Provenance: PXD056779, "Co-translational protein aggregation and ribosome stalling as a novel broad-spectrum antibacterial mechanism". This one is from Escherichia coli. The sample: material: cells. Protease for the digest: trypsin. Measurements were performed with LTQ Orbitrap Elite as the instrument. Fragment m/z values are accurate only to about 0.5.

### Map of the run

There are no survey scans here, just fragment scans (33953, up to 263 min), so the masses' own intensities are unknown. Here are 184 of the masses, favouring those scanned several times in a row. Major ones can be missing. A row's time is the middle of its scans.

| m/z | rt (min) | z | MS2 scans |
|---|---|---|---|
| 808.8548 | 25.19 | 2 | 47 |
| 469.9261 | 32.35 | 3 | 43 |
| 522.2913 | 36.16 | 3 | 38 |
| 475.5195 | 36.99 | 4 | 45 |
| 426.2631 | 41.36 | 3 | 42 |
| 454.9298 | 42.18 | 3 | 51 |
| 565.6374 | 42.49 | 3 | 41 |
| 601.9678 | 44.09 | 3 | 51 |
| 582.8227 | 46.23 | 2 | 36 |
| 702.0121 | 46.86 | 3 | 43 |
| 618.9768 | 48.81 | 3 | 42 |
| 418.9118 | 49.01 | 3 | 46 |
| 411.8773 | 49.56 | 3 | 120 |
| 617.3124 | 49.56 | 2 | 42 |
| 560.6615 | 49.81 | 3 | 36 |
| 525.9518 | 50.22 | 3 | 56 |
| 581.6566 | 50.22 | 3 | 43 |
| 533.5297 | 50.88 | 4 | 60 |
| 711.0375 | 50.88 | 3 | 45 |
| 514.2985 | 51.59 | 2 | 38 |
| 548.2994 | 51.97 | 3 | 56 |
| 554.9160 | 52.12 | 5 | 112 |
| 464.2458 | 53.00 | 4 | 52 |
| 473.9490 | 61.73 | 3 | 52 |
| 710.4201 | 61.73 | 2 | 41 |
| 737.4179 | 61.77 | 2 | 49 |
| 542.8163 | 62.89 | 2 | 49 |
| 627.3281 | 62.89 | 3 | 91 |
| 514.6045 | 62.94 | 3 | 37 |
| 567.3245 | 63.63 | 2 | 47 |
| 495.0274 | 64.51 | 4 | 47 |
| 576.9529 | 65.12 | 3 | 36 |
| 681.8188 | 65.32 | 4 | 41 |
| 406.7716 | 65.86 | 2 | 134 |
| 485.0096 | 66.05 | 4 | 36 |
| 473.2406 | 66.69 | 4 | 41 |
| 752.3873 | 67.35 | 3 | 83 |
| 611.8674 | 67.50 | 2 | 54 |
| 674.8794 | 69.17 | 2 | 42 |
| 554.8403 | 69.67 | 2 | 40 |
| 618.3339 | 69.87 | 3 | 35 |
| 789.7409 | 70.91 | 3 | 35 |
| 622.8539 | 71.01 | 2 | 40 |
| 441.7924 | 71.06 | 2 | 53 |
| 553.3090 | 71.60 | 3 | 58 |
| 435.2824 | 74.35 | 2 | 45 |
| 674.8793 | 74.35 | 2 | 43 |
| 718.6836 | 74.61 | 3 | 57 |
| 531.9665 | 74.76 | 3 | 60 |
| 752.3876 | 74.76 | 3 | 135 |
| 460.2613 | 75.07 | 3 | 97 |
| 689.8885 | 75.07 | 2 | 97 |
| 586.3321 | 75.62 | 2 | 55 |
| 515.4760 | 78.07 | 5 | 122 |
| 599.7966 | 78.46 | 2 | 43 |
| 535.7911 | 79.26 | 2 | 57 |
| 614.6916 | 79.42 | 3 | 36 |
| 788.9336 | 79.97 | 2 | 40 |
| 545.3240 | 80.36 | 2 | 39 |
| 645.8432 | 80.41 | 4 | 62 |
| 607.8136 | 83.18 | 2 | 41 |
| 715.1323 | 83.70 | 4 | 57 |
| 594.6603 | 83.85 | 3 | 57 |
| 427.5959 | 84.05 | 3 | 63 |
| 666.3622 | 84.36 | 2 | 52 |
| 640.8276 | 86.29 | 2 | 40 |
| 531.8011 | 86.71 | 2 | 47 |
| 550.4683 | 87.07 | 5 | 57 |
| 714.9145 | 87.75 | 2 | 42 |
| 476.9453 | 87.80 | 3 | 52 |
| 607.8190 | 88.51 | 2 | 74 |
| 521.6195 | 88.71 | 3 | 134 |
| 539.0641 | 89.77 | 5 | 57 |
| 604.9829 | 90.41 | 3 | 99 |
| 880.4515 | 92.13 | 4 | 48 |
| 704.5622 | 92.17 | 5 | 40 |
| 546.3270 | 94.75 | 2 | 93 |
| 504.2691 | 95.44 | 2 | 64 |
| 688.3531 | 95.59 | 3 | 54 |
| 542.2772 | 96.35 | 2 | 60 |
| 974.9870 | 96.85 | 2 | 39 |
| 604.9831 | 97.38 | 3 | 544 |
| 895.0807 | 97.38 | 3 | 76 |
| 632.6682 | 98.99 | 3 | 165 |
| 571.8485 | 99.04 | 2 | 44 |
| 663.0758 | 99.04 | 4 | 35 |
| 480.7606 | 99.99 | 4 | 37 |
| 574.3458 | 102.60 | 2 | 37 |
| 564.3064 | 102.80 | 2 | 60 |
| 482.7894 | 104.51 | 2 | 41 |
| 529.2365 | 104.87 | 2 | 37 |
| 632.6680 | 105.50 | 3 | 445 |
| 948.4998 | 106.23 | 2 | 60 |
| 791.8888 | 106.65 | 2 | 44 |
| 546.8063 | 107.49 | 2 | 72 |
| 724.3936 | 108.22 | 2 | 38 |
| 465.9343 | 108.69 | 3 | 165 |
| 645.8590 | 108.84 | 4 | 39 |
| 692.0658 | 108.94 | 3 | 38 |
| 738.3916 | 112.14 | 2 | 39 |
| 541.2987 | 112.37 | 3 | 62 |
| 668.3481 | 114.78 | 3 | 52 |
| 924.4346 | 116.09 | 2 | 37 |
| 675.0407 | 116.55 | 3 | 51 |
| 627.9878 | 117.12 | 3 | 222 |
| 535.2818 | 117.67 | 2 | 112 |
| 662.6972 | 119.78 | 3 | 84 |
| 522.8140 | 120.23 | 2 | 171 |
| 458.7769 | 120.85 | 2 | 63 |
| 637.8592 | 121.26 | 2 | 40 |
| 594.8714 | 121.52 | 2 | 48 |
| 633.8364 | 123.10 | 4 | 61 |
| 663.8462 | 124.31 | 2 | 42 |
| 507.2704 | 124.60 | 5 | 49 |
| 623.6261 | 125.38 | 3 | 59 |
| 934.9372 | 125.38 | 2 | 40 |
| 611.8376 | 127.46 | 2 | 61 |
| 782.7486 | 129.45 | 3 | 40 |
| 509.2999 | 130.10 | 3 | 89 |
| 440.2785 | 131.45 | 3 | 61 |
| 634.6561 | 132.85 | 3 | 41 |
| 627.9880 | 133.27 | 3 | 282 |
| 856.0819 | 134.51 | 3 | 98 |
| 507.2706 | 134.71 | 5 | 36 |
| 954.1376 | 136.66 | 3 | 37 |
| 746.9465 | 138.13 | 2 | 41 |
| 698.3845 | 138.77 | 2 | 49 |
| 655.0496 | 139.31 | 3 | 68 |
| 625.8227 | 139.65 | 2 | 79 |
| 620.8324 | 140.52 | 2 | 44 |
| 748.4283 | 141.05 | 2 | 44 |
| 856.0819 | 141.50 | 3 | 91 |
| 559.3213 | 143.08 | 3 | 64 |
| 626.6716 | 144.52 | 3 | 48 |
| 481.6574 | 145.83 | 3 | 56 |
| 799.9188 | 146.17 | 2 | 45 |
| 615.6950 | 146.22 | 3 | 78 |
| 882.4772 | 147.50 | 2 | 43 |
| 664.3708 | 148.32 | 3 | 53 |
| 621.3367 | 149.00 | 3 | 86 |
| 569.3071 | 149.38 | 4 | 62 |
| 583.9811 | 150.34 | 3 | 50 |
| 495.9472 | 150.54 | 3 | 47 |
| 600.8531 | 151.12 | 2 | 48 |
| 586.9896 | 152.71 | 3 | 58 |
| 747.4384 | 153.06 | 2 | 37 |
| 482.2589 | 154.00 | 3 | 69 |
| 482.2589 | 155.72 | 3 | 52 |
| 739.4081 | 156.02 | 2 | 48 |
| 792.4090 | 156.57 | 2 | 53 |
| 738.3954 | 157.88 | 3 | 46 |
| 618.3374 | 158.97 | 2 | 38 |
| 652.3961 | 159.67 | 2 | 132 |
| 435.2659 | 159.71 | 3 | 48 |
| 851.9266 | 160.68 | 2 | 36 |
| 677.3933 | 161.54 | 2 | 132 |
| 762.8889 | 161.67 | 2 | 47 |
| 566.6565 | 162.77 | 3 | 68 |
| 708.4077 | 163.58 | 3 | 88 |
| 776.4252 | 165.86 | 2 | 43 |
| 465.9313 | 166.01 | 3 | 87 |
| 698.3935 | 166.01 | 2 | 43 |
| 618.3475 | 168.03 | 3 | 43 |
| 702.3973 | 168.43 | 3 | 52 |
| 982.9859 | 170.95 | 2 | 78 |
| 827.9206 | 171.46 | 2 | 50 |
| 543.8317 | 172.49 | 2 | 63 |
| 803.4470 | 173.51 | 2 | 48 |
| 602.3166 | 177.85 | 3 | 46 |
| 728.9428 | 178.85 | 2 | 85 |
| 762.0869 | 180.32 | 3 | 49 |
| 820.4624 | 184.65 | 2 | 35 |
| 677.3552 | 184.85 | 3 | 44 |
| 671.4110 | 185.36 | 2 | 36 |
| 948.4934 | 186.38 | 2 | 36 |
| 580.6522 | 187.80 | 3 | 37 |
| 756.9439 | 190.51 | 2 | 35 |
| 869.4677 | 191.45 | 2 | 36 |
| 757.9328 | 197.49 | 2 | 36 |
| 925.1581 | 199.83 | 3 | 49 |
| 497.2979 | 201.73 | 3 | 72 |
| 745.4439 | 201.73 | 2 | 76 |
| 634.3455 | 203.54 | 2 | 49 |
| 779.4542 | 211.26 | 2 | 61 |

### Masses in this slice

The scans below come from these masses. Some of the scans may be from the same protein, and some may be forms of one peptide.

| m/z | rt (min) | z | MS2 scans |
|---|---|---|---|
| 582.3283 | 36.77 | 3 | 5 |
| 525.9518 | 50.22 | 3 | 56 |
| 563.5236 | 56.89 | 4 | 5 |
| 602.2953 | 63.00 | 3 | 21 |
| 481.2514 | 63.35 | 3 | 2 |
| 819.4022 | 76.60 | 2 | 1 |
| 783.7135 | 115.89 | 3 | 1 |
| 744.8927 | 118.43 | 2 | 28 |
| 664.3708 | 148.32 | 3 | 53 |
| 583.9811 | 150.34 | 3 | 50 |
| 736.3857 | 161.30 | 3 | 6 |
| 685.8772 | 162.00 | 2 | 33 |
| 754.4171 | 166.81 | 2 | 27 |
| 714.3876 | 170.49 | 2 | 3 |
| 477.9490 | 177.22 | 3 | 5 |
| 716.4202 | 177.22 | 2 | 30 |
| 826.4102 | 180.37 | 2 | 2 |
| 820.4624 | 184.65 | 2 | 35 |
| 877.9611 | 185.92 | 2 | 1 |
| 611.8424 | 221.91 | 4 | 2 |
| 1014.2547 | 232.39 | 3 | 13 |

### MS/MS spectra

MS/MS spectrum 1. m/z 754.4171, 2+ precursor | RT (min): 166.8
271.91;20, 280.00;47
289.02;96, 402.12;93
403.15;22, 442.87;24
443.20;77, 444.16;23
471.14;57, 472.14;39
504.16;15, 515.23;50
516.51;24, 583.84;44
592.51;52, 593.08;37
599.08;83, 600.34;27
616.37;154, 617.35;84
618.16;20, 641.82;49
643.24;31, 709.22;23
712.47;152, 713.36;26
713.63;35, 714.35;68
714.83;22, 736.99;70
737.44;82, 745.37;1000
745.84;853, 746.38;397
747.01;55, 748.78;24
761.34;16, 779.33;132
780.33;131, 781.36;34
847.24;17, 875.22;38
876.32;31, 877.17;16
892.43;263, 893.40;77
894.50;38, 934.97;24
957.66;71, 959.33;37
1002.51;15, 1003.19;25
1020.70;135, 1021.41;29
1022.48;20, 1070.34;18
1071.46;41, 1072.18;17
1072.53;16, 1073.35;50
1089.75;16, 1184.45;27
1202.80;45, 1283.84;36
Rank 1: QPVYQLYTLLNR - confident, 99%
Source protein: Probable ketoamine kinase YniA (yniA, P58065)
Peak assignments: 289.02 [y2]; 402.12 [y3]; 515.23 [y4]; 779.33 [y6]; 1020.70 [y8]; 641.82 [y10^2]; 761.34 [y6-18]; 1002.51 [y8-18]; 471.14 [b4-17]; 599.08 [b5-17]; 712.47 [b6-17]; 616.37 [y5 or b5]; 892.43 [y7 or b7]; 745.37 [precursor-18^2]; 403.15 [y3 M+1]; 713.36 [b6-17 M+1]

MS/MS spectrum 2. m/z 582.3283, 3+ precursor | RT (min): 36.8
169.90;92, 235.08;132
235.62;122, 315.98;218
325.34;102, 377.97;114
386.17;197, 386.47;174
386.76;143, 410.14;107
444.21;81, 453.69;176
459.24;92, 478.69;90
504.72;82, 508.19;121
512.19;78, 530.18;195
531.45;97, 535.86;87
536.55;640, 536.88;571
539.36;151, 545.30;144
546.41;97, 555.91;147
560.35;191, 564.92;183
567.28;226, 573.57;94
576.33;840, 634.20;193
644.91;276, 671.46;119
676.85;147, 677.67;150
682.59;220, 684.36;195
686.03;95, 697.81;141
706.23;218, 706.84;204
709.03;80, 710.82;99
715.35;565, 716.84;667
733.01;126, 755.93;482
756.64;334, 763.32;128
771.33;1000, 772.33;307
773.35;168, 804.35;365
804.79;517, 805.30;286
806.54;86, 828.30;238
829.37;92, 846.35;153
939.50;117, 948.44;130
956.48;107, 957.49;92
Rank 1: HPVQITIGKPEELQR - confident, 99%
Source protein: Uncharacterized protein YbaE (ybaE, P46890)
Peak assignments: 545.30 [y4]; 771.33 [y6]; 956.48 [y8]; 755.93 [y13^2]; 804.79 [y14^2]; 235.08 [b2]; 846.35 [b8]; 536.55 [b10^2]; 386.47 [b7-18^2 or y6^2]; 444.21 [b4-18 or b12^3]; 478.69 [y8^2 or b9-18^2]; 576.33 [precursor-18^3]; 772.33 [y6 M+1]

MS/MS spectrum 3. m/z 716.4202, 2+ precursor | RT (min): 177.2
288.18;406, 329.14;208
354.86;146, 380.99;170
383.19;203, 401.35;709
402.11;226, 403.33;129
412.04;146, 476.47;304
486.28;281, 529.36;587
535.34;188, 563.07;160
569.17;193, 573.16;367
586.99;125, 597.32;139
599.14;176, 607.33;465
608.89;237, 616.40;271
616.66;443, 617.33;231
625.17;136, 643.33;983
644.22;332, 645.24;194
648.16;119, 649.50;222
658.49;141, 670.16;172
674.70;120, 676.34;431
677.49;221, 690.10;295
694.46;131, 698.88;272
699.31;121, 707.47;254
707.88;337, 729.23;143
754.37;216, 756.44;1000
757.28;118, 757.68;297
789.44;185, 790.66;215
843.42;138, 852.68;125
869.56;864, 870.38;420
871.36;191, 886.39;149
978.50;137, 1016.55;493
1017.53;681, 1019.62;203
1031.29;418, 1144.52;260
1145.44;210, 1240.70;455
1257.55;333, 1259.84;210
Rank 1: VTSQFILNQLLR - confident, 99%
Source protein: Uncharacterized protein YphG (yphG, P76585)
Peak assignments: 288.18 [y2]; 401.35 [y3]; 529.36 [y4]; 643.33 [y5]; 756.44 [y6]; 869.56 [y7]; 1016.55 [y8]; 573.16 [y9^2]; 616.66 [y10^2]; 676.34 [b6]; 789.44 [b7]; 1257.55 [b11]; 383.19 [y3-18]; 886.39 [b8-17]; 1240.70 [b11-17]; 535.34 [a5]; 1144.52 [b10 or y9]; 707.47 [precursor-18^2]; 644.22 [y5 M+1]; 677.49 [b6 M+1]; 757.28 [y6 M+1]; 870.38 [y7 M+1]

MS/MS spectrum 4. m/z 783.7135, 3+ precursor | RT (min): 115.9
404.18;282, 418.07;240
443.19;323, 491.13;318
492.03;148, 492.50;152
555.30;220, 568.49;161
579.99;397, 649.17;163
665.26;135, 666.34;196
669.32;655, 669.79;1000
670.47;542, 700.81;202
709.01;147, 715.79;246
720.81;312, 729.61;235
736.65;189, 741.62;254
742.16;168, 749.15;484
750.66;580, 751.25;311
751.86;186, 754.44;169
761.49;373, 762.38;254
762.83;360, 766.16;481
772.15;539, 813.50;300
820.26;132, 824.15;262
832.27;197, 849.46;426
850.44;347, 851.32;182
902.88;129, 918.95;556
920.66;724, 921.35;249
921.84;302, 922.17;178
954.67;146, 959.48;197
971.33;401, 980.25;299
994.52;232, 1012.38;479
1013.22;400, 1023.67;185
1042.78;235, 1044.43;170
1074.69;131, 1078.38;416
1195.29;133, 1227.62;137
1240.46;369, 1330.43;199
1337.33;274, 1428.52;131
Rank 1: VYQGSSGAVYPYGVTDTLSEQK - fairly confident, 90%
Source protein: Uncharacterized protein YphG (yphG, P76585)
Peak assignments: 404.18 [y3]; 491.13 [y4]; 820.26 [y7]; 921.35 [y8]; 1240.46 [y11]; 669.79 [y12^2]; 750.66 [y13^2]; 980.25 [y19^2]; 1044.43 [y20^2]; 849.46 [b9]; 1012.38 [b10]; 555.30 [b11^2]; 665.26 [b13^2]; 1428.52 [b14]; 832.27 [b9-17]; 994.52 [b10-18]

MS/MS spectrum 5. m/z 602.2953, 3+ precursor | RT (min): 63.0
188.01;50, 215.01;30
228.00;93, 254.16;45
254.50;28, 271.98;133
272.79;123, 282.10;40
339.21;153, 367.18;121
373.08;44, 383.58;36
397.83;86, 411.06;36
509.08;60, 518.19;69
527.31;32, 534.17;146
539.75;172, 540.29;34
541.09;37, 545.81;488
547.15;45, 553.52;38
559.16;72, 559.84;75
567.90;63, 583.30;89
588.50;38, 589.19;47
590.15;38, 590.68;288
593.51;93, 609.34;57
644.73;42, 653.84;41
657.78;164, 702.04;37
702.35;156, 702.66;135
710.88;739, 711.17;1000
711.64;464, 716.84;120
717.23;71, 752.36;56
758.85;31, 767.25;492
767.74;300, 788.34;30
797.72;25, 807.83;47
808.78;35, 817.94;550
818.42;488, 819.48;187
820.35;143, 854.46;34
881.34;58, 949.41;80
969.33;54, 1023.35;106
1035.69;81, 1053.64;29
Rank 1: no peptide assigned

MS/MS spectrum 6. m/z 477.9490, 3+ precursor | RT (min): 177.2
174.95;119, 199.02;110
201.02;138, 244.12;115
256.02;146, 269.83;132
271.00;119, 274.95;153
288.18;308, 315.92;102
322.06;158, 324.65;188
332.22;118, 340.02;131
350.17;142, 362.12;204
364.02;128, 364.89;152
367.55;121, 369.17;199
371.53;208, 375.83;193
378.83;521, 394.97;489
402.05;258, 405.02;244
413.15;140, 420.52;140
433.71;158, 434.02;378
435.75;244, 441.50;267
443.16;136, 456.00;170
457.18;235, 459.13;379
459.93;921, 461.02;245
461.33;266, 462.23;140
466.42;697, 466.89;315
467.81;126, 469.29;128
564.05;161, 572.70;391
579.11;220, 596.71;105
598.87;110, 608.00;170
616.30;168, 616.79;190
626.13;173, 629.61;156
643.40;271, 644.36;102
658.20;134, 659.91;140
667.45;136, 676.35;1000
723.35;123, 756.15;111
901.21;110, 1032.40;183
The same neutral mass as scan 3, in a different charge state and at about the same time. Recurring here: scan 3's b6, y5 and y10^2.
Rank 1: VTSQFILNQLLR - confident, 99%
Source protein: Uncharacterized protein YphG (yphG, P76585)
Peak assignments: 174.95 [y1]; 643.40 [y5]; 378.83 [y6^2]; 435.75 [y7^2]; 616.30 [y10^2]; 676.35 [b6]; 394.97 [b7^2]; 629.61 [b11^2]; 288.18 [y2 or b3]; 572.70 [y9^2 or b10^2]; 644.36 [y5 M+1]

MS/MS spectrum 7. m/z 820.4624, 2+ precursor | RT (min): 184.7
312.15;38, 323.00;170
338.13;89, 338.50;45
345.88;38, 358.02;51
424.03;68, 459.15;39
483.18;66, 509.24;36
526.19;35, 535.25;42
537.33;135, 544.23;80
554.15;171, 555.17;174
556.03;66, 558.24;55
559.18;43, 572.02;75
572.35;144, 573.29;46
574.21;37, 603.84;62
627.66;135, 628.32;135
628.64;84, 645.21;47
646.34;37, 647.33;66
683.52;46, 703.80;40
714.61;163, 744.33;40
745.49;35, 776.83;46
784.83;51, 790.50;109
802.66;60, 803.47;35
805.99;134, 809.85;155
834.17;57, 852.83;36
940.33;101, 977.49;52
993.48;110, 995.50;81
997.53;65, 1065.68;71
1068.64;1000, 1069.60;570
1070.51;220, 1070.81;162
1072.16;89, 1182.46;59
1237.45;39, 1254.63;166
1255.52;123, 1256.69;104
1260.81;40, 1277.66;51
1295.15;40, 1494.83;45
Rank 1: GNTLWPQVVSVLQAK - confident, 99%
Source protein: Outer membrane protein assembly factor BamC (bamC, P0A903)
Peak assignments: 459.15 [y4]; 558.24 [y5]; 645.21 [y6]; 744.33 [y7]; 1068.64 [y10]; 1254.63 [y11]; 572.35 [b5]; 995.50 [b9]; 554.15 [b5-18]; 555.17 [b5-17]; 977.49 [b9-18]; 1277.66 [b12-17]; 544.23 [a5]; 628.32 [y6-17 or y11^2]; 556.03 [b5-17 M+1]; 573.29 [b5 M+1]; 1069.60 [y10 M+1]; 1255.52 [y11 M+1]

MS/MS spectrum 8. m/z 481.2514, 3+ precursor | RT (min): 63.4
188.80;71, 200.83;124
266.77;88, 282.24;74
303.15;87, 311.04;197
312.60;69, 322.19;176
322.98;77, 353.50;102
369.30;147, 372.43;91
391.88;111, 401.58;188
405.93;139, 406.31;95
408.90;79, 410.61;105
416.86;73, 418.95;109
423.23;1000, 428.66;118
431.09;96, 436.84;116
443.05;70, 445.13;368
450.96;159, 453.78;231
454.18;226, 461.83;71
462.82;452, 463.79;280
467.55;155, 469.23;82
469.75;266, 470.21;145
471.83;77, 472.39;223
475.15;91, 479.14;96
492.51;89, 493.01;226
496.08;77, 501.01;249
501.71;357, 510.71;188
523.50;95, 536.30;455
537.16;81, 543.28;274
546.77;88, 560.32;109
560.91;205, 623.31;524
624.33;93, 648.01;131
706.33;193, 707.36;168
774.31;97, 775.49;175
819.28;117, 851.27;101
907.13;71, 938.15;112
Rank 1: KENNYGLSITFR - confident, 99%
Source protein: Protein translocase subunit SecD (secD, P0AG91)
Peak assignments: 322.19 [y2]; 423.23 [y3]; 536.30 [y4]; 623.31 [y5]; 706.33 [b6]; 453.78 [b8^2]; 510.71 [b9^2]; 560.91 [b10^2]; 469.23 [b4-17]; 501.71 [b9-18^2 or b9-17^2]; 537.16 [y4 M+1]; 624.33 [y5 M+1]

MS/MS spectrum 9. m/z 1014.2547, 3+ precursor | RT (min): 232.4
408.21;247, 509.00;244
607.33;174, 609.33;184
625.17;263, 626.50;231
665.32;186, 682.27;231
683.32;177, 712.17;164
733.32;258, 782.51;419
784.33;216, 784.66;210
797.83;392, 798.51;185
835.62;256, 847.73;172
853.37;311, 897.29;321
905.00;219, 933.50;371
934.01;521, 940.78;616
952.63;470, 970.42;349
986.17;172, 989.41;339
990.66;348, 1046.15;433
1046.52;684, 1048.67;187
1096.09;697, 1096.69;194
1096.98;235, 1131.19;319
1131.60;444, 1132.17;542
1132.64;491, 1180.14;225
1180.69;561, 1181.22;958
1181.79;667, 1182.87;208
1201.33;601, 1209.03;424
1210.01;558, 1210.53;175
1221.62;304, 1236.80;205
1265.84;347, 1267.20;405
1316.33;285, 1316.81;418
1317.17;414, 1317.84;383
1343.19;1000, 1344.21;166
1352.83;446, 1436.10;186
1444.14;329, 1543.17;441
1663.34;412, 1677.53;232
Rank 1: no confident match

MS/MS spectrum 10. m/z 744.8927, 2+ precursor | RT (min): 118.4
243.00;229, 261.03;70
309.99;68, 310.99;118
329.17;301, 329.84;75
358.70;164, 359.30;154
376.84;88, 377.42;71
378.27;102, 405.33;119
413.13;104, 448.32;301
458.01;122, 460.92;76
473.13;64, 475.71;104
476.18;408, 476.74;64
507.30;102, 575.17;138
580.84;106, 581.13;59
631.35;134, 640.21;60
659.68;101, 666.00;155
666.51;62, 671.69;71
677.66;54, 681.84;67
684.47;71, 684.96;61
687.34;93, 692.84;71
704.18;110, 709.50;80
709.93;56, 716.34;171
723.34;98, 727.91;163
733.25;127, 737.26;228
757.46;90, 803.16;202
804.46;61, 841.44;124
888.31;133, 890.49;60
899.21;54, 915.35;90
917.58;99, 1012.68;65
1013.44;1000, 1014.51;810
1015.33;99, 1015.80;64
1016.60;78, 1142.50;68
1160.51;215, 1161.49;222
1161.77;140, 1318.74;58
Rank 1: AVSAFPIATGTYYK - confident, 99%
Source protein: Uncharacterized protein YphG (yphG, P76585)
Peak assignments: 309.99 [y2]; 473.13 [y3]; 631.35 [y5]; 1013.44 [y9]; 507.30 [y9^2]; 1160.51 [y10]; 580.84 [y10^2]; 1318.74 [y12]; 659.68 [y12^2]; 709.50 [y13^2]; 329.17 [b4]; 476.18 [b5]; 757.46 [b8]; 915.35 [b10]; 1016.60 [b11]; 1142.50 [y10-18]; 1161.49 [b12-18]; 1014.51 [y9 M+1]

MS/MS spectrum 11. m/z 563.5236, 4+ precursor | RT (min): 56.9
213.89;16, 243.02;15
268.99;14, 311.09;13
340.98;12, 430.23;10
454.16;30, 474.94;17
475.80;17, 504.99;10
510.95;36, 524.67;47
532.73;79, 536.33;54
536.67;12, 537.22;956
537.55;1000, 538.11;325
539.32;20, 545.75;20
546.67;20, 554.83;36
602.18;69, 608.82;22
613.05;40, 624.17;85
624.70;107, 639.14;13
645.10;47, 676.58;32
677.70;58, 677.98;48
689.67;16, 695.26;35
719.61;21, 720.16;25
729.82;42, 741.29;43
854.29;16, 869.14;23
Rank 1: no confident match

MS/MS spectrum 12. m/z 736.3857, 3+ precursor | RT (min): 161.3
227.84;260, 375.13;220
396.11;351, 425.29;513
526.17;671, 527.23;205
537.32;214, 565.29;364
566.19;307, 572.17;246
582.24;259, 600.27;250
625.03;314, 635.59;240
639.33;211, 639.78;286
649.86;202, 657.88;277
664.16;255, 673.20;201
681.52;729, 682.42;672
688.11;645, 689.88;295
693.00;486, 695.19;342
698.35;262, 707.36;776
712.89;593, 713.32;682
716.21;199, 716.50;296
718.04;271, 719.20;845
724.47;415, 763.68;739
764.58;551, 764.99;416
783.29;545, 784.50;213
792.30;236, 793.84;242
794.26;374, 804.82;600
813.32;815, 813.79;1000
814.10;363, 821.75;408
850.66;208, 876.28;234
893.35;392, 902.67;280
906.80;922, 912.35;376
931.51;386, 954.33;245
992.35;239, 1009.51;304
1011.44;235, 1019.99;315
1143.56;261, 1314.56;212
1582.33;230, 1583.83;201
Rank 1: APLNWVLVN[Deamidated]GETETGVTLHR - fairly confident, 95%
Source protein: Bifunctional polymyxin resistance protein ArnA (arnA, P77398)
Peak assignments: 425.29 [y3]; 526.17 [y4]; 625.03 [y5]; 783.29 [y7]; 912.35 [y8]; 572.17 [y10^2]; 600.27 [y11^2]; 1314.56 [y12]; 657.88 [y12^2]; 707.36 [y13^2]; 813.79 [y15^2]; 906.80 [y16^2]; 1019.99 [y18^2]; 396.11 [b4]; 582.24 [b5]; 794.26 [b7]; 893.35 [b8]; 713.32 [b13^2]; 792.30 [b15^2]; 698.35 [y13-18^2]; 954.33 [y17-18^2]; 876.28 [b8-17]; 639.33 [b12-18^2]; 664.16 [b6-17 or y6-18]; 763.68 [y14^2 or b14^2]; 1011.44 [y18-17^2 or y18-18^2]; 527.23 [y4 M+1]

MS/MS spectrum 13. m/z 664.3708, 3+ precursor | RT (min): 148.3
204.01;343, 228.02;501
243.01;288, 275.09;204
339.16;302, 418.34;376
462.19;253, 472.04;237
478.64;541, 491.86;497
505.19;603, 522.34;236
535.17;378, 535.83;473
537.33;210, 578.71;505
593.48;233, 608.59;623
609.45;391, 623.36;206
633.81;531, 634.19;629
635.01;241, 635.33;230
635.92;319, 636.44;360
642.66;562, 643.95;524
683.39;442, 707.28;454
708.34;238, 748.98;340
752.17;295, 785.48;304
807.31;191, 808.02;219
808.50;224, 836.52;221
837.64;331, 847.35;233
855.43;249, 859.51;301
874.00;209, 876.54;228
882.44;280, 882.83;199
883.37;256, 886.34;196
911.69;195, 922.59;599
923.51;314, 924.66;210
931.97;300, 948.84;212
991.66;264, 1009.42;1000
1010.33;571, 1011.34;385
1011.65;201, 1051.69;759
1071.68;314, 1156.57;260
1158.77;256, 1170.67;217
Rank 1: VKAPVIVQFSN[Deamidated]GGASFIAGK - fairly confident, 90%
Source protein: Fructose-bisphosphate aldolase class 2 (fbaA, P0AB72)
Peak assignments: 204.01 [y2]; 275.09 [y3]; 535.17 [y5]; 807.31 [y9]; 462.19 [y10^2]; 1009.42 [y11]; 505.19 [y11^2]; 578.71 [y12^2]; 642.66 [y13^2]; 748.98 [y15^2]; 847.35 [y17^2]; 882.44 [y18^2]; 228.02 [b2]; 707.28 [b7]; 418.34 [b8^2]; 491.86 [b9^2]; 1156.57 [y12 or a11]; 708.34 [b7 M+1]; 1010.33 [y11 M+1]

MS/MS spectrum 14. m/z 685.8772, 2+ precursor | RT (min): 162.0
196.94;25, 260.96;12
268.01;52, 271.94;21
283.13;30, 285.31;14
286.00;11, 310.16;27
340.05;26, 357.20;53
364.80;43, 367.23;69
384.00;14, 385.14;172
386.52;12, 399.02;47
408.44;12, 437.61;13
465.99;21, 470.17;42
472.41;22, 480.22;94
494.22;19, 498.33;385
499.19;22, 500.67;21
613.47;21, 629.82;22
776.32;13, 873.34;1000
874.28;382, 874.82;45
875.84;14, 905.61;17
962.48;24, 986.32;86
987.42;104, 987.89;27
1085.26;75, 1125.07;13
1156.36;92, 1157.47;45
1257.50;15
Rank 1: ITAVIPYFGYAR - confident, 99%
Source protein: Ribose-phosphate pyrophosphokinase (prs, P0A719)
Peak assignments: 465.99 [y4]; 873.34 [y7]; 986.32 [y8]; 1156.36 [y10]; 385.14 [b4]; 498.33 [b5]; 962.48 [b9]; 196.94 [b2-18]; 268.01 [b3-18]; 367.23 [b4-18]; 480.22 [b5-18]; 357.20 [a4]; 470.17 [a5]; 499.19 [b5 M+1]; 874.28 [y7 M+1]; 1157.47 [y10 M+1]

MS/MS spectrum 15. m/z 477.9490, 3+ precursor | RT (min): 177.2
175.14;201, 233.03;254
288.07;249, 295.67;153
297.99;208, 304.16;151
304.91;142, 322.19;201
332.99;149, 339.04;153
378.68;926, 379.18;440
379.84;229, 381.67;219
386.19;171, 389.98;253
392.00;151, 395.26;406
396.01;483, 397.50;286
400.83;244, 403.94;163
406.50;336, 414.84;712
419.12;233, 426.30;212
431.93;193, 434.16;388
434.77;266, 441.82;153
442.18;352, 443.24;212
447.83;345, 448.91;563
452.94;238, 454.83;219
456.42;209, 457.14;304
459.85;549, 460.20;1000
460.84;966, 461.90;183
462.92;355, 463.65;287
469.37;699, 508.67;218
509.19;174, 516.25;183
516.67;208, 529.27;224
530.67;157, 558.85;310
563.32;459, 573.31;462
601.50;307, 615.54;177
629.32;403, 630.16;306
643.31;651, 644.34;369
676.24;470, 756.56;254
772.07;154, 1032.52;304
The same precursor as scan 6 and at about the same time. The peaks in common include scan 6's b6, b7^2, b11^2, y1, y5 and y6^2.
Rank 1: VTSQFILNQLLR - confident, 99%
Source protein: Uncharacterized protein YphG (yphG, P76585)
Peak assignments: 175.14 [y1]; 529.27 [y4]; 643.31 [y5]; 322.19 [y5^2]; 756.56 [y6]; 378.68 [y6^2]; 508.67 [y8^2]; 563.32 [b5]; 676.24 [b6]; 339.04 [b6^2]; 395.26 [b7^2]; 516.67 [b9^2]; 629.32 [b11^2]; 386.19 [b7-18^2]; 288.07 [y2 or b3]; 573.31 [y9^2 or b10^2]

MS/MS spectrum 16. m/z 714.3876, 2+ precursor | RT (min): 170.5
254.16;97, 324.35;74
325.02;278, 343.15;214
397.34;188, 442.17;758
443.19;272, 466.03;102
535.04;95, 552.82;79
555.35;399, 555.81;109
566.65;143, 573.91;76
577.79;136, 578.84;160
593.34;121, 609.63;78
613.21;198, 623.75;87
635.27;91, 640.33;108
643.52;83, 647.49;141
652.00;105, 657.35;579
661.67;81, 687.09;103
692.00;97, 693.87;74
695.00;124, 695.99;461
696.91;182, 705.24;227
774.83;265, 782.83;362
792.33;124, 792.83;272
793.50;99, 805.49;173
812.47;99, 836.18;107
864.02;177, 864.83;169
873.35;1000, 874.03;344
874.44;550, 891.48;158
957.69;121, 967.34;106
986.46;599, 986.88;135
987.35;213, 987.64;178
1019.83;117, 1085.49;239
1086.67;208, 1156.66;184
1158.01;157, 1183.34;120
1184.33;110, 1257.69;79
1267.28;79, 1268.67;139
Compared with scan 14, the neutral mass is about 57.02 Da heavier. Recurring here: scan 14's y7, y8 and y10. Moved by the same mass: scan 14's b4 to 442.17, b5 to 555.35.
Rank 1: [Carbamidomethyl]-ITAVIPYFGYAR - leaning, 70% or something unlisted - doubtful, 30%
Source protein: Ribose-phosphate pyrophosphokinase (prs, P0A719), if the peptide is right
Peak assignments: 613.21 [y5]; 873.35 [y7]; 986.46 [y8]; 1085.49 [y9]; 1156.66 [y10]; 578.84 [y10^2]; 1257.69 [y11]; 343.15 [b3]; 442.17 [b4]; 555.35 [b5]; 254.16 [b2-18]; 705.24 [precursor-18^2]; 443.19 [b4 M+1]; 1086.67 [y9 M+1]

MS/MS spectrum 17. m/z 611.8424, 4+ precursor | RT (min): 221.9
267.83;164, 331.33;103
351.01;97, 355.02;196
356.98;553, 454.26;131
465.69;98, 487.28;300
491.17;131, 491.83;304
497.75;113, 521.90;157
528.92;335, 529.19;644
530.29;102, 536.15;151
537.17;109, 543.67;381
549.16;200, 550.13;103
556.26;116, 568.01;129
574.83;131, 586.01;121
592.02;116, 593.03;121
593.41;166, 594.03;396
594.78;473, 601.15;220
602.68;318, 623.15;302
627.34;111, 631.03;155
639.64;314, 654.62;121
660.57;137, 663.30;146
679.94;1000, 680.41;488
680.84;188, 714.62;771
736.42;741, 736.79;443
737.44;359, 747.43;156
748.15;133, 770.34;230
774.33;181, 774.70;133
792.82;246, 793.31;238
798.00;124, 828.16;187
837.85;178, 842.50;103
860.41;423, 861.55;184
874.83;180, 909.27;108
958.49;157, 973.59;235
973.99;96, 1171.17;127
Rank 1: KLFDDAGLILVDFKLEFGLYK - fairly confident, 90%
Source protein: Phosphoribosylaminoimidazole-succinocarboxamide synthase (purC, P0A7D9)
Peak assignments: 627.34 [y5]; 679.94 [y11^2]; 736.42 [y12^2]; 792.82 [y13^2]; 529.19 [y13^3]; 586.01 [y15^3]; 747.43 [b7]; 860.41 [b8]; 973.59 [b9]; 543.67 [b10^2]; 593.41 [b11^2]; 842.50 [b8-18]; 487.28 [b4-17 or b9^2]; 861.55 [b8 M+1]

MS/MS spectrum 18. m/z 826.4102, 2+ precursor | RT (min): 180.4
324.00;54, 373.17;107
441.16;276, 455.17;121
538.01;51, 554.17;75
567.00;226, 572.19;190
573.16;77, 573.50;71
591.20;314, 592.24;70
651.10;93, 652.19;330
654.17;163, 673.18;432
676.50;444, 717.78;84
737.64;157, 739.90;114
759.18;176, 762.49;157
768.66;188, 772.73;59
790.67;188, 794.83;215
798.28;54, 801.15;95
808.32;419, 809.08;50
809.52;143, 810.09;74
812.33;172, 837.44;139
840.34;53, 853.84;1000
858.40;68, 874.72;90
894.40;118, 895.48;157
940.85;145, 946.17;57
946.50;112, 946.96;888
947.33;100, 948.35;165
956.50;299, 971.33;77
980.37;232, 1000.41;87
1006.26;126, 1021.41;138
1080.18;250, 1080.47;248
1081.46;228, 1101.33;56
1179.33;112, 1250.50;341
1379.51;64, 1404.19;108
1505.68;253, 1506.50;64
Rank 1: SWQAVWLENDYIK - confident, 99%
Source protein: Uncharacterized protein YphG (yphG, P76585)
Peak assignments: 652.19 [y5]; 894.40 [y7]; 1080.47 [y8]; 1250.50 [y10]; 572.19 [b5]; 1000.41 [b8]; 1505.68 [b12]; 455.17 [b4-18]; 554.17 [b5-18]; 573.16 [b5 M+1]; 1506.50 [b12 M+1]

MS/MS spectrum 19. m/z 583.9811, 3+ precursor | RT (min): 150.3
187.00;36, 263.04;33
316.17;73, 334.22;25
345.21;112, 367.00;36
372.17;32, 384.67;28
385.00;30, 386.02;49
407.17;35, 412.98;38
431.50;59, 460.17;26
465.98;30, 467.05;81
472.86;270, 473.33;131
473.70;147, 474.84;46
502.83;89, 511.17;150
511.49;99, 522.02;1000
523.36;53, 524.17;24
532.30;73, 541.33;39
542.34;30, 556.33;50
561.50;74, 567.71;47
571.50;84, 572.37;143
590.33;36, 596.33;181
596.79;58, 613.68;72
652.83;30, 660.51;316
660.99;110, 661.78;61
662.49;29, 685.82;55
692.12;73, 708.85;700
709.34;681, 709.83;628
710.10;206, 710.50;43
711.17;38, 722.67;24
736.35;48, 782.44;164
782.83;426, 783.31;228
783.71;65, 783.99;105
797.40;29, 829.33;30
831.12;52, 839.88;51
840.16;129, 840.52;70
Rank 1: ADFPQAVAYATQALKR - fairly confident, 90%
Source protein: Uncharacterized protein YphG (yphG, P76585)
Peak assignments: 511.17 [y9^2]; 596.33 [y11^2]; 660.51 [y12^2]; 708.85 [y13^2]; 782.83 [y14^2]; 522.02 [y14^3]; 840.16 [y15^2]; 187.00 [b2]; 334.22 [b3]; 467.05 [y8-18^2 or y13-18^3]; 473.33 [b9-18^2 or y13^3]

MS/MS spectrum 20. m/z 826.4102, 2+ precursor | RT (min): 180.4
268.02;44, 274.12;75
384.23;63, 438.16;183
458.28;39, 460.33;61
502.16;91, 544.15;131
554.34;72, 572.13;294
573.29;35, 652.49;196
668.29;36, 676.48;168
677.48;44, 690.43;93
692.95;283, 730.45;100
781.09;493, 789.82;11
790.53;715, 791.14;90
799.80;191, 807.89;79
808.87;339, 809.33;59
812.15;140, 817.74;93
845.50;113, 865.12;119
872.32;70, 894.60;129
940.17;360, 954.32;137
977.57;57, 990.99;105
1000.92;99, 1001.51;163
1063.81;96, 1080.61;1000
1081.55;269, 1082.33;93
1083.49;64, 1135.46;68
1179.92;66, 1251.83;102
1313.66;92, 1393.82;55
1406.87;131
Same precursor as scan 18 and at about the same time. Recurring here: scan 18's b5, y5, y7 and y8.
Rank 1: SWQAVWLENDYIK - confident, 99%
Source protein: Uncharacterized protein YphG (yphG, P76585)
Peak assignments: 652.49 [y5]; 781.09 [y6]; 894.60 [y7]; 1080.61 [y8]; 1179.92 [y9]; 274.12 [b2]; 572.13 [b5]; 384.23 [b3-18]; 554.34 [b5-18]; 730.45 [a6]; 817.74 [precursor-18^2]; 573.29 [b5 M+1]; 1081.55 [y8 M+1]

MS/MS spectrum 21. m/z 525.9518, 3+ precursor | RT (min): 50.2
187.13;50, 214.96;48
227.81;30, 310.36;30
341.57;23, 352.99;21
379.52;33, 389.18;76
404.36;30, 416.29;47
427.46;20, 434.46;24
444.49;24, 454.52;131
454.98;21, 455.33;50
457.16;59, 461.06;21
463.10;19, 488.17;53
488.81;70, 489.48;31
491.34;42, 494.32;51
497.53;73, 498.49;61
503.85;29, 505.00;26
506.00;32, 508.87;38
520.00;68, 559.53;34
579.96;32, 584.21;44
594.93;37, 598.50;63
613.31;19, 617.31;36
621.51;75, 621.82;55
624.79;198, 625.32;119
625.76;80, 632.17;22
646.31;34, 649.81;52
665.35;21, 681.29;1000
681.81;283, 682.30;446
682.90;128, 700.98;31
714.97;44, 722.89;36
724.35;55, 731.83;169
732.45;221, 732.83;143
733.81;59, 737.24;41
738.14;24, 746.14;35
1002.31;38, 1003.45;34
Rank 1: no reliable match

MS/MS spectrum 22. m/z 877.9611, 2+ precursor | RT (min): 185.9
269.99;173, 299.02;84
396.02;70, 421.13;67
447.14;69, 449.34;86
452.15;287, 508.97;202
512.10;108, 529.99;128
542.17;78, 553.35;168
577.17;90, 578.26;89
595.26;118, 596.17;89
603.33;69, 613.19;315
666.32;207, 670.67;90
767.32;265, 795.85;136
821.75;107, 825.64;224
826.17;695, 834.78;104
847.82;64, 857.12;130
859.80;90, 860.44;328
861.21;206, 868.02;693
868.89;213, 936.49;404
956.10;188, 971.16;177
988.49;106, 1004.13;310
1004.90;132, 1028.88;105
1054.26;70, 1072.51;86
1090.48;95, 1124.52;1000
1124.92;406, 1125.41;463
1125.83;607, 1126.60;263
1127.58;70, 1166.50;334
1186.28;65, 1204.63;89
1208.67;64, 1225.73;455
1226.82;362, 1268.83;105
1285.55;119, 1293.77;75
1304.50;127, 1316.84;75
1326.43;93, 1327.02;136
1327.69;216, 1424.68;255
Rank 1: EGLETTPFLTLTGYGR - leaning, 80% or something unlisted - doubtful, 20%
Source protein: Uncharacterized protein YjiL (yjiL, P39383), if the peptide is right
Peak assignments: 452.15 [y4]; 553.35 [y5]; 666.32 [y6]; 767.32 [y7]; 1124.52 [y10]; 1225.73 [y11]; 988.49 [b9]; 1208.67 [y11-17]; 512.10 [b5-18]; 1285.55 [b12-18]; 603.33 [a6]; 613.19 [b6-18 or y11^2]; 1226.82 [y11 M+1]

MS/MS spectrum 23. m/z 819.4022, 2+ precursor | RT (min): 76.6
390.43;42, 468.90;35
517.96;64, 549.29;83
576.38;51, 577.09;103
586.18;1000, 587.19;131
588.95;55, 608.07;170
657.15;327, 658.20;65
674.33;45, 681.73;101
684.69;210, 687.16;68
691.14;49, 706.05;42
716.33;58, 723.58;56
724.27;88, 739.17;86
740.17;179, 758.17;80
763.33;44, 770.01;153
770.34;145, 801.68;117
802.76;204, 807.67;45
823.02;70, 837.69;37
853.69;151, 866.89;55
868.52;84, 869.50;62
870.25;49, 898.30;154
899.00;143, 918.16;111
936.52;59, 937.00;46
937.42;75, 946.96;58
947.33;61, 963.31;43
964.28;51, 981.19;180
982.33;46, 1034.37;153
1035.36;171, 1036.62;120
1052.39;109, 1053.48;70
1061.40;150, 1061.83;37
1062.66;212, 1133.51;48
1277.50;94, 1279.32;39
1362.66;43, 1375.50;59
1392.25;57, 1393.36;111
Rank 1: YLDNAYQLAPQDAR - confident, 99%
Source protein: Uncharacterized protein YphG (yphG, P76585)
Peak assignments: 586.18 [y5]; 657.15 [y6]; 770.34 [y7]; 898.30 [y8]; 1061.40 [y9]; 681.73 [y12^2]; 577.09 [b5]; 740.17 [b6]; 981.19 [b8]; 1052.39 [b9]; 1277.50 [b11]; 963.31 [b8-18]; 964.28 [b8-17]; 1034.37 [b9-18]; 1035.36 [b9-17]; 1375.50 [b12-17]; 587.19 [y5 M+1]; 658.20 [y6 M+1]; 982.33 [b8 M+1]; 1053.48 [b9 M+1]

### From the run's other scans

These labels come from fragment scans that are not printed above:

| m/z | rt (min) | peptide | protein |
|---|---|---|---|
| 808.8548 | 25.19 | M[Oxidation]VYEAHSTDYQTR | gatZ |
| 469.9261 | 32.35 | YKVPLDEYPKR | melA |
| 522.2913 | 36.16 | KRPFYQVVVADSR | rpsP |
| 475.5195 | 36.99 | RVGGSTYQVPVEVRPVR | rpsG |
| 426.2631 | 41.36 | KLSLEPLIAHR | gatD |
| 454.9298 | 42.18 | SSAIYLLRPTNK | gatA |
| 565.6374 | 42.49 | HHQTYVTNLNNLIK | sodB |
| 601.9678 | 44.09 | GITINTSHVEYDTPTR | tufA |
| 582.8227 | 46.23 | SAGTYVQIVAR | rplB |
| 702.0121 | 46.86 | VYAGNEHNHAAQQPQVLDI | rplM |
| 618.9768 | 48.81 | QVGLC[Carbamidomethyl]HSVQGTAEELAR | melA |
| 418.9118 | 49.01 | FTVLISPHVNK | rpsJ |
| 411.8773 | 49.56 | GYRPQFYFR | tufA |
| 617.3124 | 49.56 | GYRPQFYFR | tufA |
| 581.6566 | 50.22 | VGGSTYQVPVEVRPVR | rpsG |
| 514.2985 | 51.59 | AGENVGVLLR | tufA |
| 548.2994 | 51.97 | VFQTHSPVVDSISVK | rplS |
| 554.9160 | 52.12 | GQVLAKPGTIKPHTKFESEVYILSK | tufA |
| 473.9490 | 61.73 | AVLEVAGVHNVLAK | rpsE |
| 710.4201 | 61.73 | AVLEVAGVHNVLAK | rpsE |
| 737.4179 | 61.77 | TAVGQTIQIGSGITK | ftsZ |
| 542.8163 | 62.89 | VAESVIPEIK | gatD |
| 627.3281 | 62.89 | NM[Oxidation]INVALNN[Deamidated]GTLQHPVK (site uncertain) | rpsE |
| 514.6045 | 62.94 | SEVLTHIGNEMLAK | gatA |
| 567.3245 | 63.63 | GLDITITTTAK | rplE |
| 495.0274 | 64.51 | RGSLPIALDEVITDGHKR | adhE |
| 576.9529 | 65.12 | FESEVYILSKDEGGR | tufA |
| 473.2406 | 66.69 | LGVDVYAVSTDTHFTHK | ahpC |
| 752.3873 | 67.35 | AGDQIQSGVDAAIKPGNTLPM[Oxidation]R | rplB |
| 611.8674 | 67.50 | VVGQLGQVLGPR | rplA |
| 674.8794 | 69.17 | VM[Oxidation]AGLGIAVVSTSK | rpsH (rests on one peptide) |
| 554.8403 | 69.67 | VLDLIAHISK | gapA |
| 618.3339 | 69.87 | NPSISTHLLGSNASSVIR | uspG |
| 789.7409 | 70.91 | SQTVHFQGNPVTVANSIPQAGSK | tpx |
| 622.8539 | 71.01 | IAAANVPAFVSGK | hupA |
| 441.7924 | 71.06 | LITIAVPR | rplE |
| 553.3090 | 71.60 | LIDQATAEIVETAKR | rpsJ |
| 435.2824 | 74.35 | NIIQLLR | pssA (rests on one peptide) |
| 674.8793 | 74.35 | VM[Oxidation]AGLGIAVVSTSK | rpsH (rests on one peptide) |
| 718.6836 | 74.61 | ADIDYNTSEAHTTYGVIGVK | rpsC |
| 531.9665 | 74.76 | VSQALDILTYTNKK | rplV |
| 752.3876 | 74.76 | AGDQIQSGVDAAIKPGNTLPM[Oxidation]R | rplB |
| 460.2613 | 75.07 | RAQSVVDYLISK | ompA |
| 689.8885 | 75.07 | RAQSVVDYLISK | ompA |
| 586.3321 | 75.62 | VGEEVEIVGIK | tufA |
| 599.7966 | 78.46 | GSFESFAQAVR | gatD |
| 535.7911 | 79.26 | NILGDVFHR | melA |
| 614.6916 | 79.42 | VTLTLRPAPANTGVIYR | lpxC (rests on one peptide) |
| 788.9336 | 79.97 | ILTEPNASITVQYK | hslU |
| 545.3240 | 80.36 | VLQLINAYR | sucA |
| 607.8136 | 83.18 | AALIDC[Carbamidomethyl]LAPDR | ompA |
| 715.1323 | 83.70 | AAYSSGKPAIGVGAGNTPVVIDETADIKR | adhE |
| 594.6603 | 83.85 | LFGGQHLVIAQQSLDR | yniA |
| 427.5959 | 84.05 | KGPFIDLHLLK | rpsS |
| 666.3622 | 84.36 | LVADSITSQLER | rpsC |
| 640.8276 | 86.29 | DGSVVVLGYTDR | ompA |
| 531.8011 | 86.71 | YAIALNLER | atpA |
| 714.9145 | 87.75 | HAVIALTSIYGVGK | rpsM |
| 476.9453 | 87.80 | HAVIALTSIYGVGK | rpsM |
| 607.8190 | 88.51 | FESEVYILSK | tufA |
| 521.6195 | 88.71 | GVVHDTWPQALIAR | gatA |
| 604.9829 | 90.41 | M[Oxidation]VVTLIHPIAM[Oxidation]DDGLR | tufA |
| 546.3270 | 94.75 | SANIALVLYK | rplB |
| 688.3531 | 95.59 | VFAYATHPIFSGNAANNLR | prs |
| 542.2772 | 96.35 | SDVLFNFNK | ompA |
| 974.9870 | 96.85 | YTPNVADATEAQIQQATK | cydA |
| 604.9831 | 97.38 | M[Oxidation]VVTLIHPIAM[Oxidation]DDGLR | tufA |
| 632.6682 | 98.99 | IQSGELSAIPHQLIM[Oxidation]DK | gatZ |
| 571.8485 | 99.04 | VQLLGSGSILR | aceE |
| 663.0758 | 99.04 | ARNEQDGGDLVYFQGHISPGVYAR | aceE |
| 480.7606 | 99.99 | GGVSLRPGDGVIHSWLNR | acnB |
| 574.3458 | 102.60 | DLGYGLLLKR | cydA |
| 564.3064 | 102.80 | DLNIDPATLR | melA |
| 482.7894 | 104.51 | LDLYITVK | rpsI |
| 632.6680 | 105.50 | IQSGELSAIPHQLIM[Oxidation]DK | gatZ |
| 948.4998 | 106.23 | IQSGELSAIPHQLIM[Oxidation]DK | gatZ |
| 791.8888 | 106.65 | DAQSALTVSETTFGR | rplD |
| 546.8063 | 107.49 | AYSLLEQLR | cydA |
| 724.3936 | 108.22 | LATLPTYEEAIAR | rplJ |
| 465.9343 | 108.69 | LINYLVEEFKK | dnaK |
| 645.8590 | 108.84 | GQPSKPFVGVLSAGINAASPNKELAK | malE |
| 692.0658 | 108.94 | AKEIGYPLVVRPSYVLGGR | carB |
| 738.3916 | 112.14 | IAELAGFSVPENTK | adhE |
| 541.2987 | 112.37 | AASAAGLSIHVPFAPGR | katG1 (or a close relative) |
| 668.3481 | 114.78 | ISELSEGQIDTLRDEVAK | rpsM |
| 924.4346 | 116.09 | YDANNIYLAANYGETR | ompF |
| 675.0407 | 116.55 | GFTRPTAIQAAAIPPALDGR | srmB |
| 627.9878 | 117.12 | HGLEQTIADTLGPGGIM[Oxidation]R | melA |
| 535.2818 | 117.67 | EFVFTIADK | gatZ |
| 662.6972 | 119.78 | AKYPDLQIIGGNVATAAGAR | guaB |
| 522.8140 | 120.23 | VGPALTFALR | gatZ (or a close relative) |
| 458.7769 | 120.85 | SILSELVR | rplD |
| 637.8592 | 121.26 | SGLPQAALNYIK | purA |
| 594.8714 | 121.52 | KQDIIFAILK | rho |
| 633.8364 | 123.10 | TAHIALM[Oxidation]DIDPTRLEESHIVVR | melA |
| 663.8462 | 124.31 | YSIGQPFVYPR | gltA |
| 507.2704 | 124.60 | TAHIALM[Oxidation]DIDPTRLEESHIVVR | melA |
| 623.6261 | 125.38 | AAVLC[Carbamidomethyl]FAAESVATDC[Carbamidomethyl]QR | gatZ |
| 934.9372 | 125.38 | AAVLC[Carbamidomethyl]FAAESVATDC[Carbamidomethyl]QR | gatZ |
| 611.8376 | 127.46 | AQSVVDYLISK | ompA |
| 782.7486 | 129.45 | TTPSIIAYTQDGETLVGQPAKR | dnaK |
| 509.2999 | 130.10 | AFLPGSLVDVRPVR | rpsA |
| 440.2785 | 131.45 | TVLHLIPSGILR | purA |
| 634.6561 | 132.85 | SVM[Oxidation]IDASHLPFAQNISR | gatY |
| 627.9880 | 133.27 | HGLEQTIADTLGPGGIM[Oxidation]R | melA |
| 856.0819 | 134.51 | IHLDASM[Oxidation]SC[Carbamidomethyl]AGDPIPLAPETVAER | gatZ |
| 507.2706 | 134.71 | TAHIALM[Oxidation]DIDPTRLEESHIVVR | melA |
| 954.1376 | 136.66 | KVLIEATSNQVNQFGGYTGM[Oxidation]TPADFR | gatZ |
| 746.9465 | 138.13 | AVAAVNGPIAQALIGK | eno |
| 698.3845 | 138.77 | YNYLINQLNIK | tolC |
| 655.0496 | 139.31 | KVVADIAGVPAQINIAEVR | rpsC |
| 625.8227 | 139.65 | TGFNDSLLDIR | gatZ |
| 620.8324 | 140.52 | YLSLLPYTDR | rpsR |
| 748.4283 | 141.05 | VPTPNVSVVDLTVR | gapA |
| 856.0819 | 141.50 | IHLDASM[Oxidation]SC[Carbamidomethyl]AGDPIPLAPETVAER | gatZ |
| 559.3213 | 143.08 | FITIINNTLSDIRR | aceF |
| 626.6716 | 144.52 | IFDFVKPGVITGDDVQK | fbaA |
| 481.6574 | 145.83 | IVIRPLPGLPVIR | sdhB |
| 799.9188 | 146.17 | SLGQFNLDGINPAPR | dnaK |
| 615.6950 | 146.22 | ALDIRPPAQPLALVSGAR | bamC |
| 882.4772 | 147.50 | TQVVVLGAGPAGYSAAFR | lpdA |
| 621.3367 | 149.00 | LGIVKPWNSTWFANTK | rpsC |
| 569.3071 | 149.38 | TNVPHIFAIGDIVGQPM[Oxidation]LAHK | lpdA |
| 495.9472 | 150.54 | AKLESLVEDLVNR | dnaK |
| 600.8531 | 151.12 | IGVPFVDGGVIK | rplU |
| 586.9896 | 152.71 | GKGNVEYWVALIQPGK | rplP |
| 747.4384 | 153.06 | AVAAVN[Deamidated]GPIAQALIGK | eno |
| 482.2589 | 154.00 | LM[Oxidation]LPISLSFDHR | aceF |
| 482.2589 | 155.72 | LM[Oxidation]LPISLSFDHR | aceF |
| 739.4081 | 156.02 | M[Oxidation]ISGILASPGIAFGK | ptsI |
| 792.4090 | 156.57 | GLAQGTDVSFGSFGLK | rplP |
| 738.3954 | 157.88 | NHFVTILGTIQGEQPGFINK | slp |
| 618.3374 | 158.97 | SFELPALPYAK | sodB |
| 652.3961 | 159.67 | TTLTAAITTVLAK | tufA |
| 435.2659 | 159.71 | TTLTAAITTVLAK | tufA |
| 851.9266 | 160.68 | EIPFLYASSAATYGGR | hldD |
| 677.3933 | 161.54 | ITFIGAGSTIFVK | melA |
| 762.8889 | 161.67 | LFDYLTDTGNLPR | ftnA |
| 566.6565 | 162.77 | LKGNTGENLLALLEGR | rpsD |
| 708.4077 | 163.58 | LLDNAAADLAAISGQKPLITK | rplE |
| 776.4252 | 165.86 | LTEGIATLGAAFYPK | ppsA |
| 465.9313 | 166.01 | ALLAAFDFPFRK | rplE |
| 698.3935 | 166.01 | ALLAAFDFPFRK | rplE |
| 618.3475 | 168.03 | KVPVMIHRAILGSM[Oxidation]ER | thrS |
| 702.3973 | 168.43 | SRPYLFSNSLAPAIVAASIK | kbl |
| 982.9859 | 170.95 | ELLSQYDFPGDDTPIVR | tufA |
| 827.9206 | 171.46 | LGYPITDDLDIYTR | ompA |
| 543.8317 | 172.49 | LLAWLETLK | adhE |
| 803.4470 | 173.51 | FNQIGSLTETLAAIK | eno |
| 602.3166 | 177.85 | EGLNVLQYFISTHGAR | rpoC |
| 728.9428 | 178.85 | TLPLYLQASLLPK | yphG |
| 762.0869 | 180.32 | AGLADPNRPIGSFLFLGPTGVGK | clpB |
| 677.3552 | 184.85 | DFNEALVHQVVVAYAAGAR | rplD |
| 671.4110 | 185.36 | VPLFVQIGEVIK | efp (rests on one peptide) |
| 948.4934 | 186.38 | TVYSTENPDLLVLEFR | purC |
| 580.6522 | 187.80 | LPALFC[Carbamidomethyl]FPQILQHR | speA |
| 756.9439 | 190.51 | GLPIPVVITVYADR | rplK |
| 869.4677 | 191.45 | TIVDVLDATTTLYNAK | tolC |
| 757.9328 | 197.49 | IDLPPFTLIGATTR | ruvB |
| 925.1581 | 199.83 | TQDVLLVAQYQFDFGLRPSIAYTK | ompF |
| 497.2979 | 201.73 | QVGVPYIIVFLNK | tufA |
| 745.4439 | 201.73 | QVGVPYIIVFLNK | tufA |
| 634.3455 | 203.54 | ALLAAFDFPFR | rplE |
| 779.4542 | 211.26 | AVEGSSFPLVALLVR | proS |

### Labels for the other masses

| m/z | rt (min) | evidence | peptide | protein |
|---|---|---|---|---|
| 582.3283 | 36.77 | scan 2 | HPVQITIGKPEELQR | ybaE |
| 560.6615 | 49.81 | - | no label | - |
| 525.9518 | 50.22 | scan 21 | no label | - |
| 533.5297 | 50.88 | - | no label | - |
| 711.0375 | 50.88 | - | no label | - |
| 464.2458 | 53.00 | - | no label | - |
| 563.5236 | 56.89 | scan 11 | no label | - |
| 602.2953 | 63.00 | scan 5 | no label | - |
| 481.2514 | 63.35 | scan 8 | KENNYGLSITFR | secD |
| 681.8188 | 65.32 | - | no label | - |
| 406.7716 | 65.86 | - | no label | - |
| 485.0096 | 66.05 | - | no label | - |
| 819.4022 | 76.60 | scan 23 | YLDNAYQLAPQDAR | yphG |
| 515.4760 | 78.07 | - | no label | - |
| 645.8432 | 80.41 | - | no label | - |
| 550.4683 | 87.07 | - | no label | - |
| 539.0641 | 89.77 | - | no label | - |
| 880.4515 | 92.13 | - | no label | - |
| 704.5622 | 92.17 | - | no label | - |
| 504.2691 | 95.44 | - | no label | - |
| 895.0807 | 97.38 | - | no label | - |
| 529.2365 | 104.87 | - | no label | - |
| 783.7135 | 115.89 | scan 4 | VYQGSSGAVYPYGVTDTLSEQK | yphG |
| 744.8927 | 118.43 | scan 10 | AVSAFPIATGTYYK | yphG |
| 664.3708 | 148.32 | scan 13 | VKAPVIVQFSN[Deamidated]GGASFIAGK | fbaA |
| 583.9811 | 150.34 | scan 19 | ADFPQAVAYATQALKR | yphG |
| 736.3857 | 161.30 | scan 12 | APLNWVLVN[Deamidated]GETETGVTLHR | arnA |
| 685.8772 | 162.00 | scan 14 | ITAVIPYFGYAR | prs |
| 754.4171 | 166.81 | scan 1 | QPVYQLYTLLNR | yniA |
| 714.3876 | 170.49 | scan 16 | [Carbamidomethyl]-ITAVIPYFGYAR (uncertain) | prs, if the peptide is right |
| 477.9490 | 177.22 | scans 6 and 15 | VTSQFILNQLLR | yphG |
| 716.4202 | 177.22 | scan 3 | VTSQFILNQLLR | yphG |
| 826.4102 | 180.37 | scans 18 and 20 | SWQAVWLENDYIK | yphG |
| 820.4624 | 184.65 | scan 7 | GNTLWPQVVSVLQAK | bamC |
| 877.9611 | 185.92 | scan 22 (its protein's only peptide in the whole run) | EGLETTPFLTLTGYGR (uncertain) | yjiL, if the peptide is right (rests on one peptide) |
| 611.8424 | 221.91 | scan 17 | KLFDDAGLILVDFKLEFGLYK | purC |
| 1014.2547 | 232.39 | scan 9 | no label | - |

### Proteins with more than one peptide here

- Scans 3, 4, 6, 10, 15, 18, 19, 20 and 23: 6 peptides of Uncharacterized protein YphG (yphG, P76585). These scans cover residues 32-53, 57-69, 219-232, 509-524, 801-814 and 886-897 of its 1093 residues.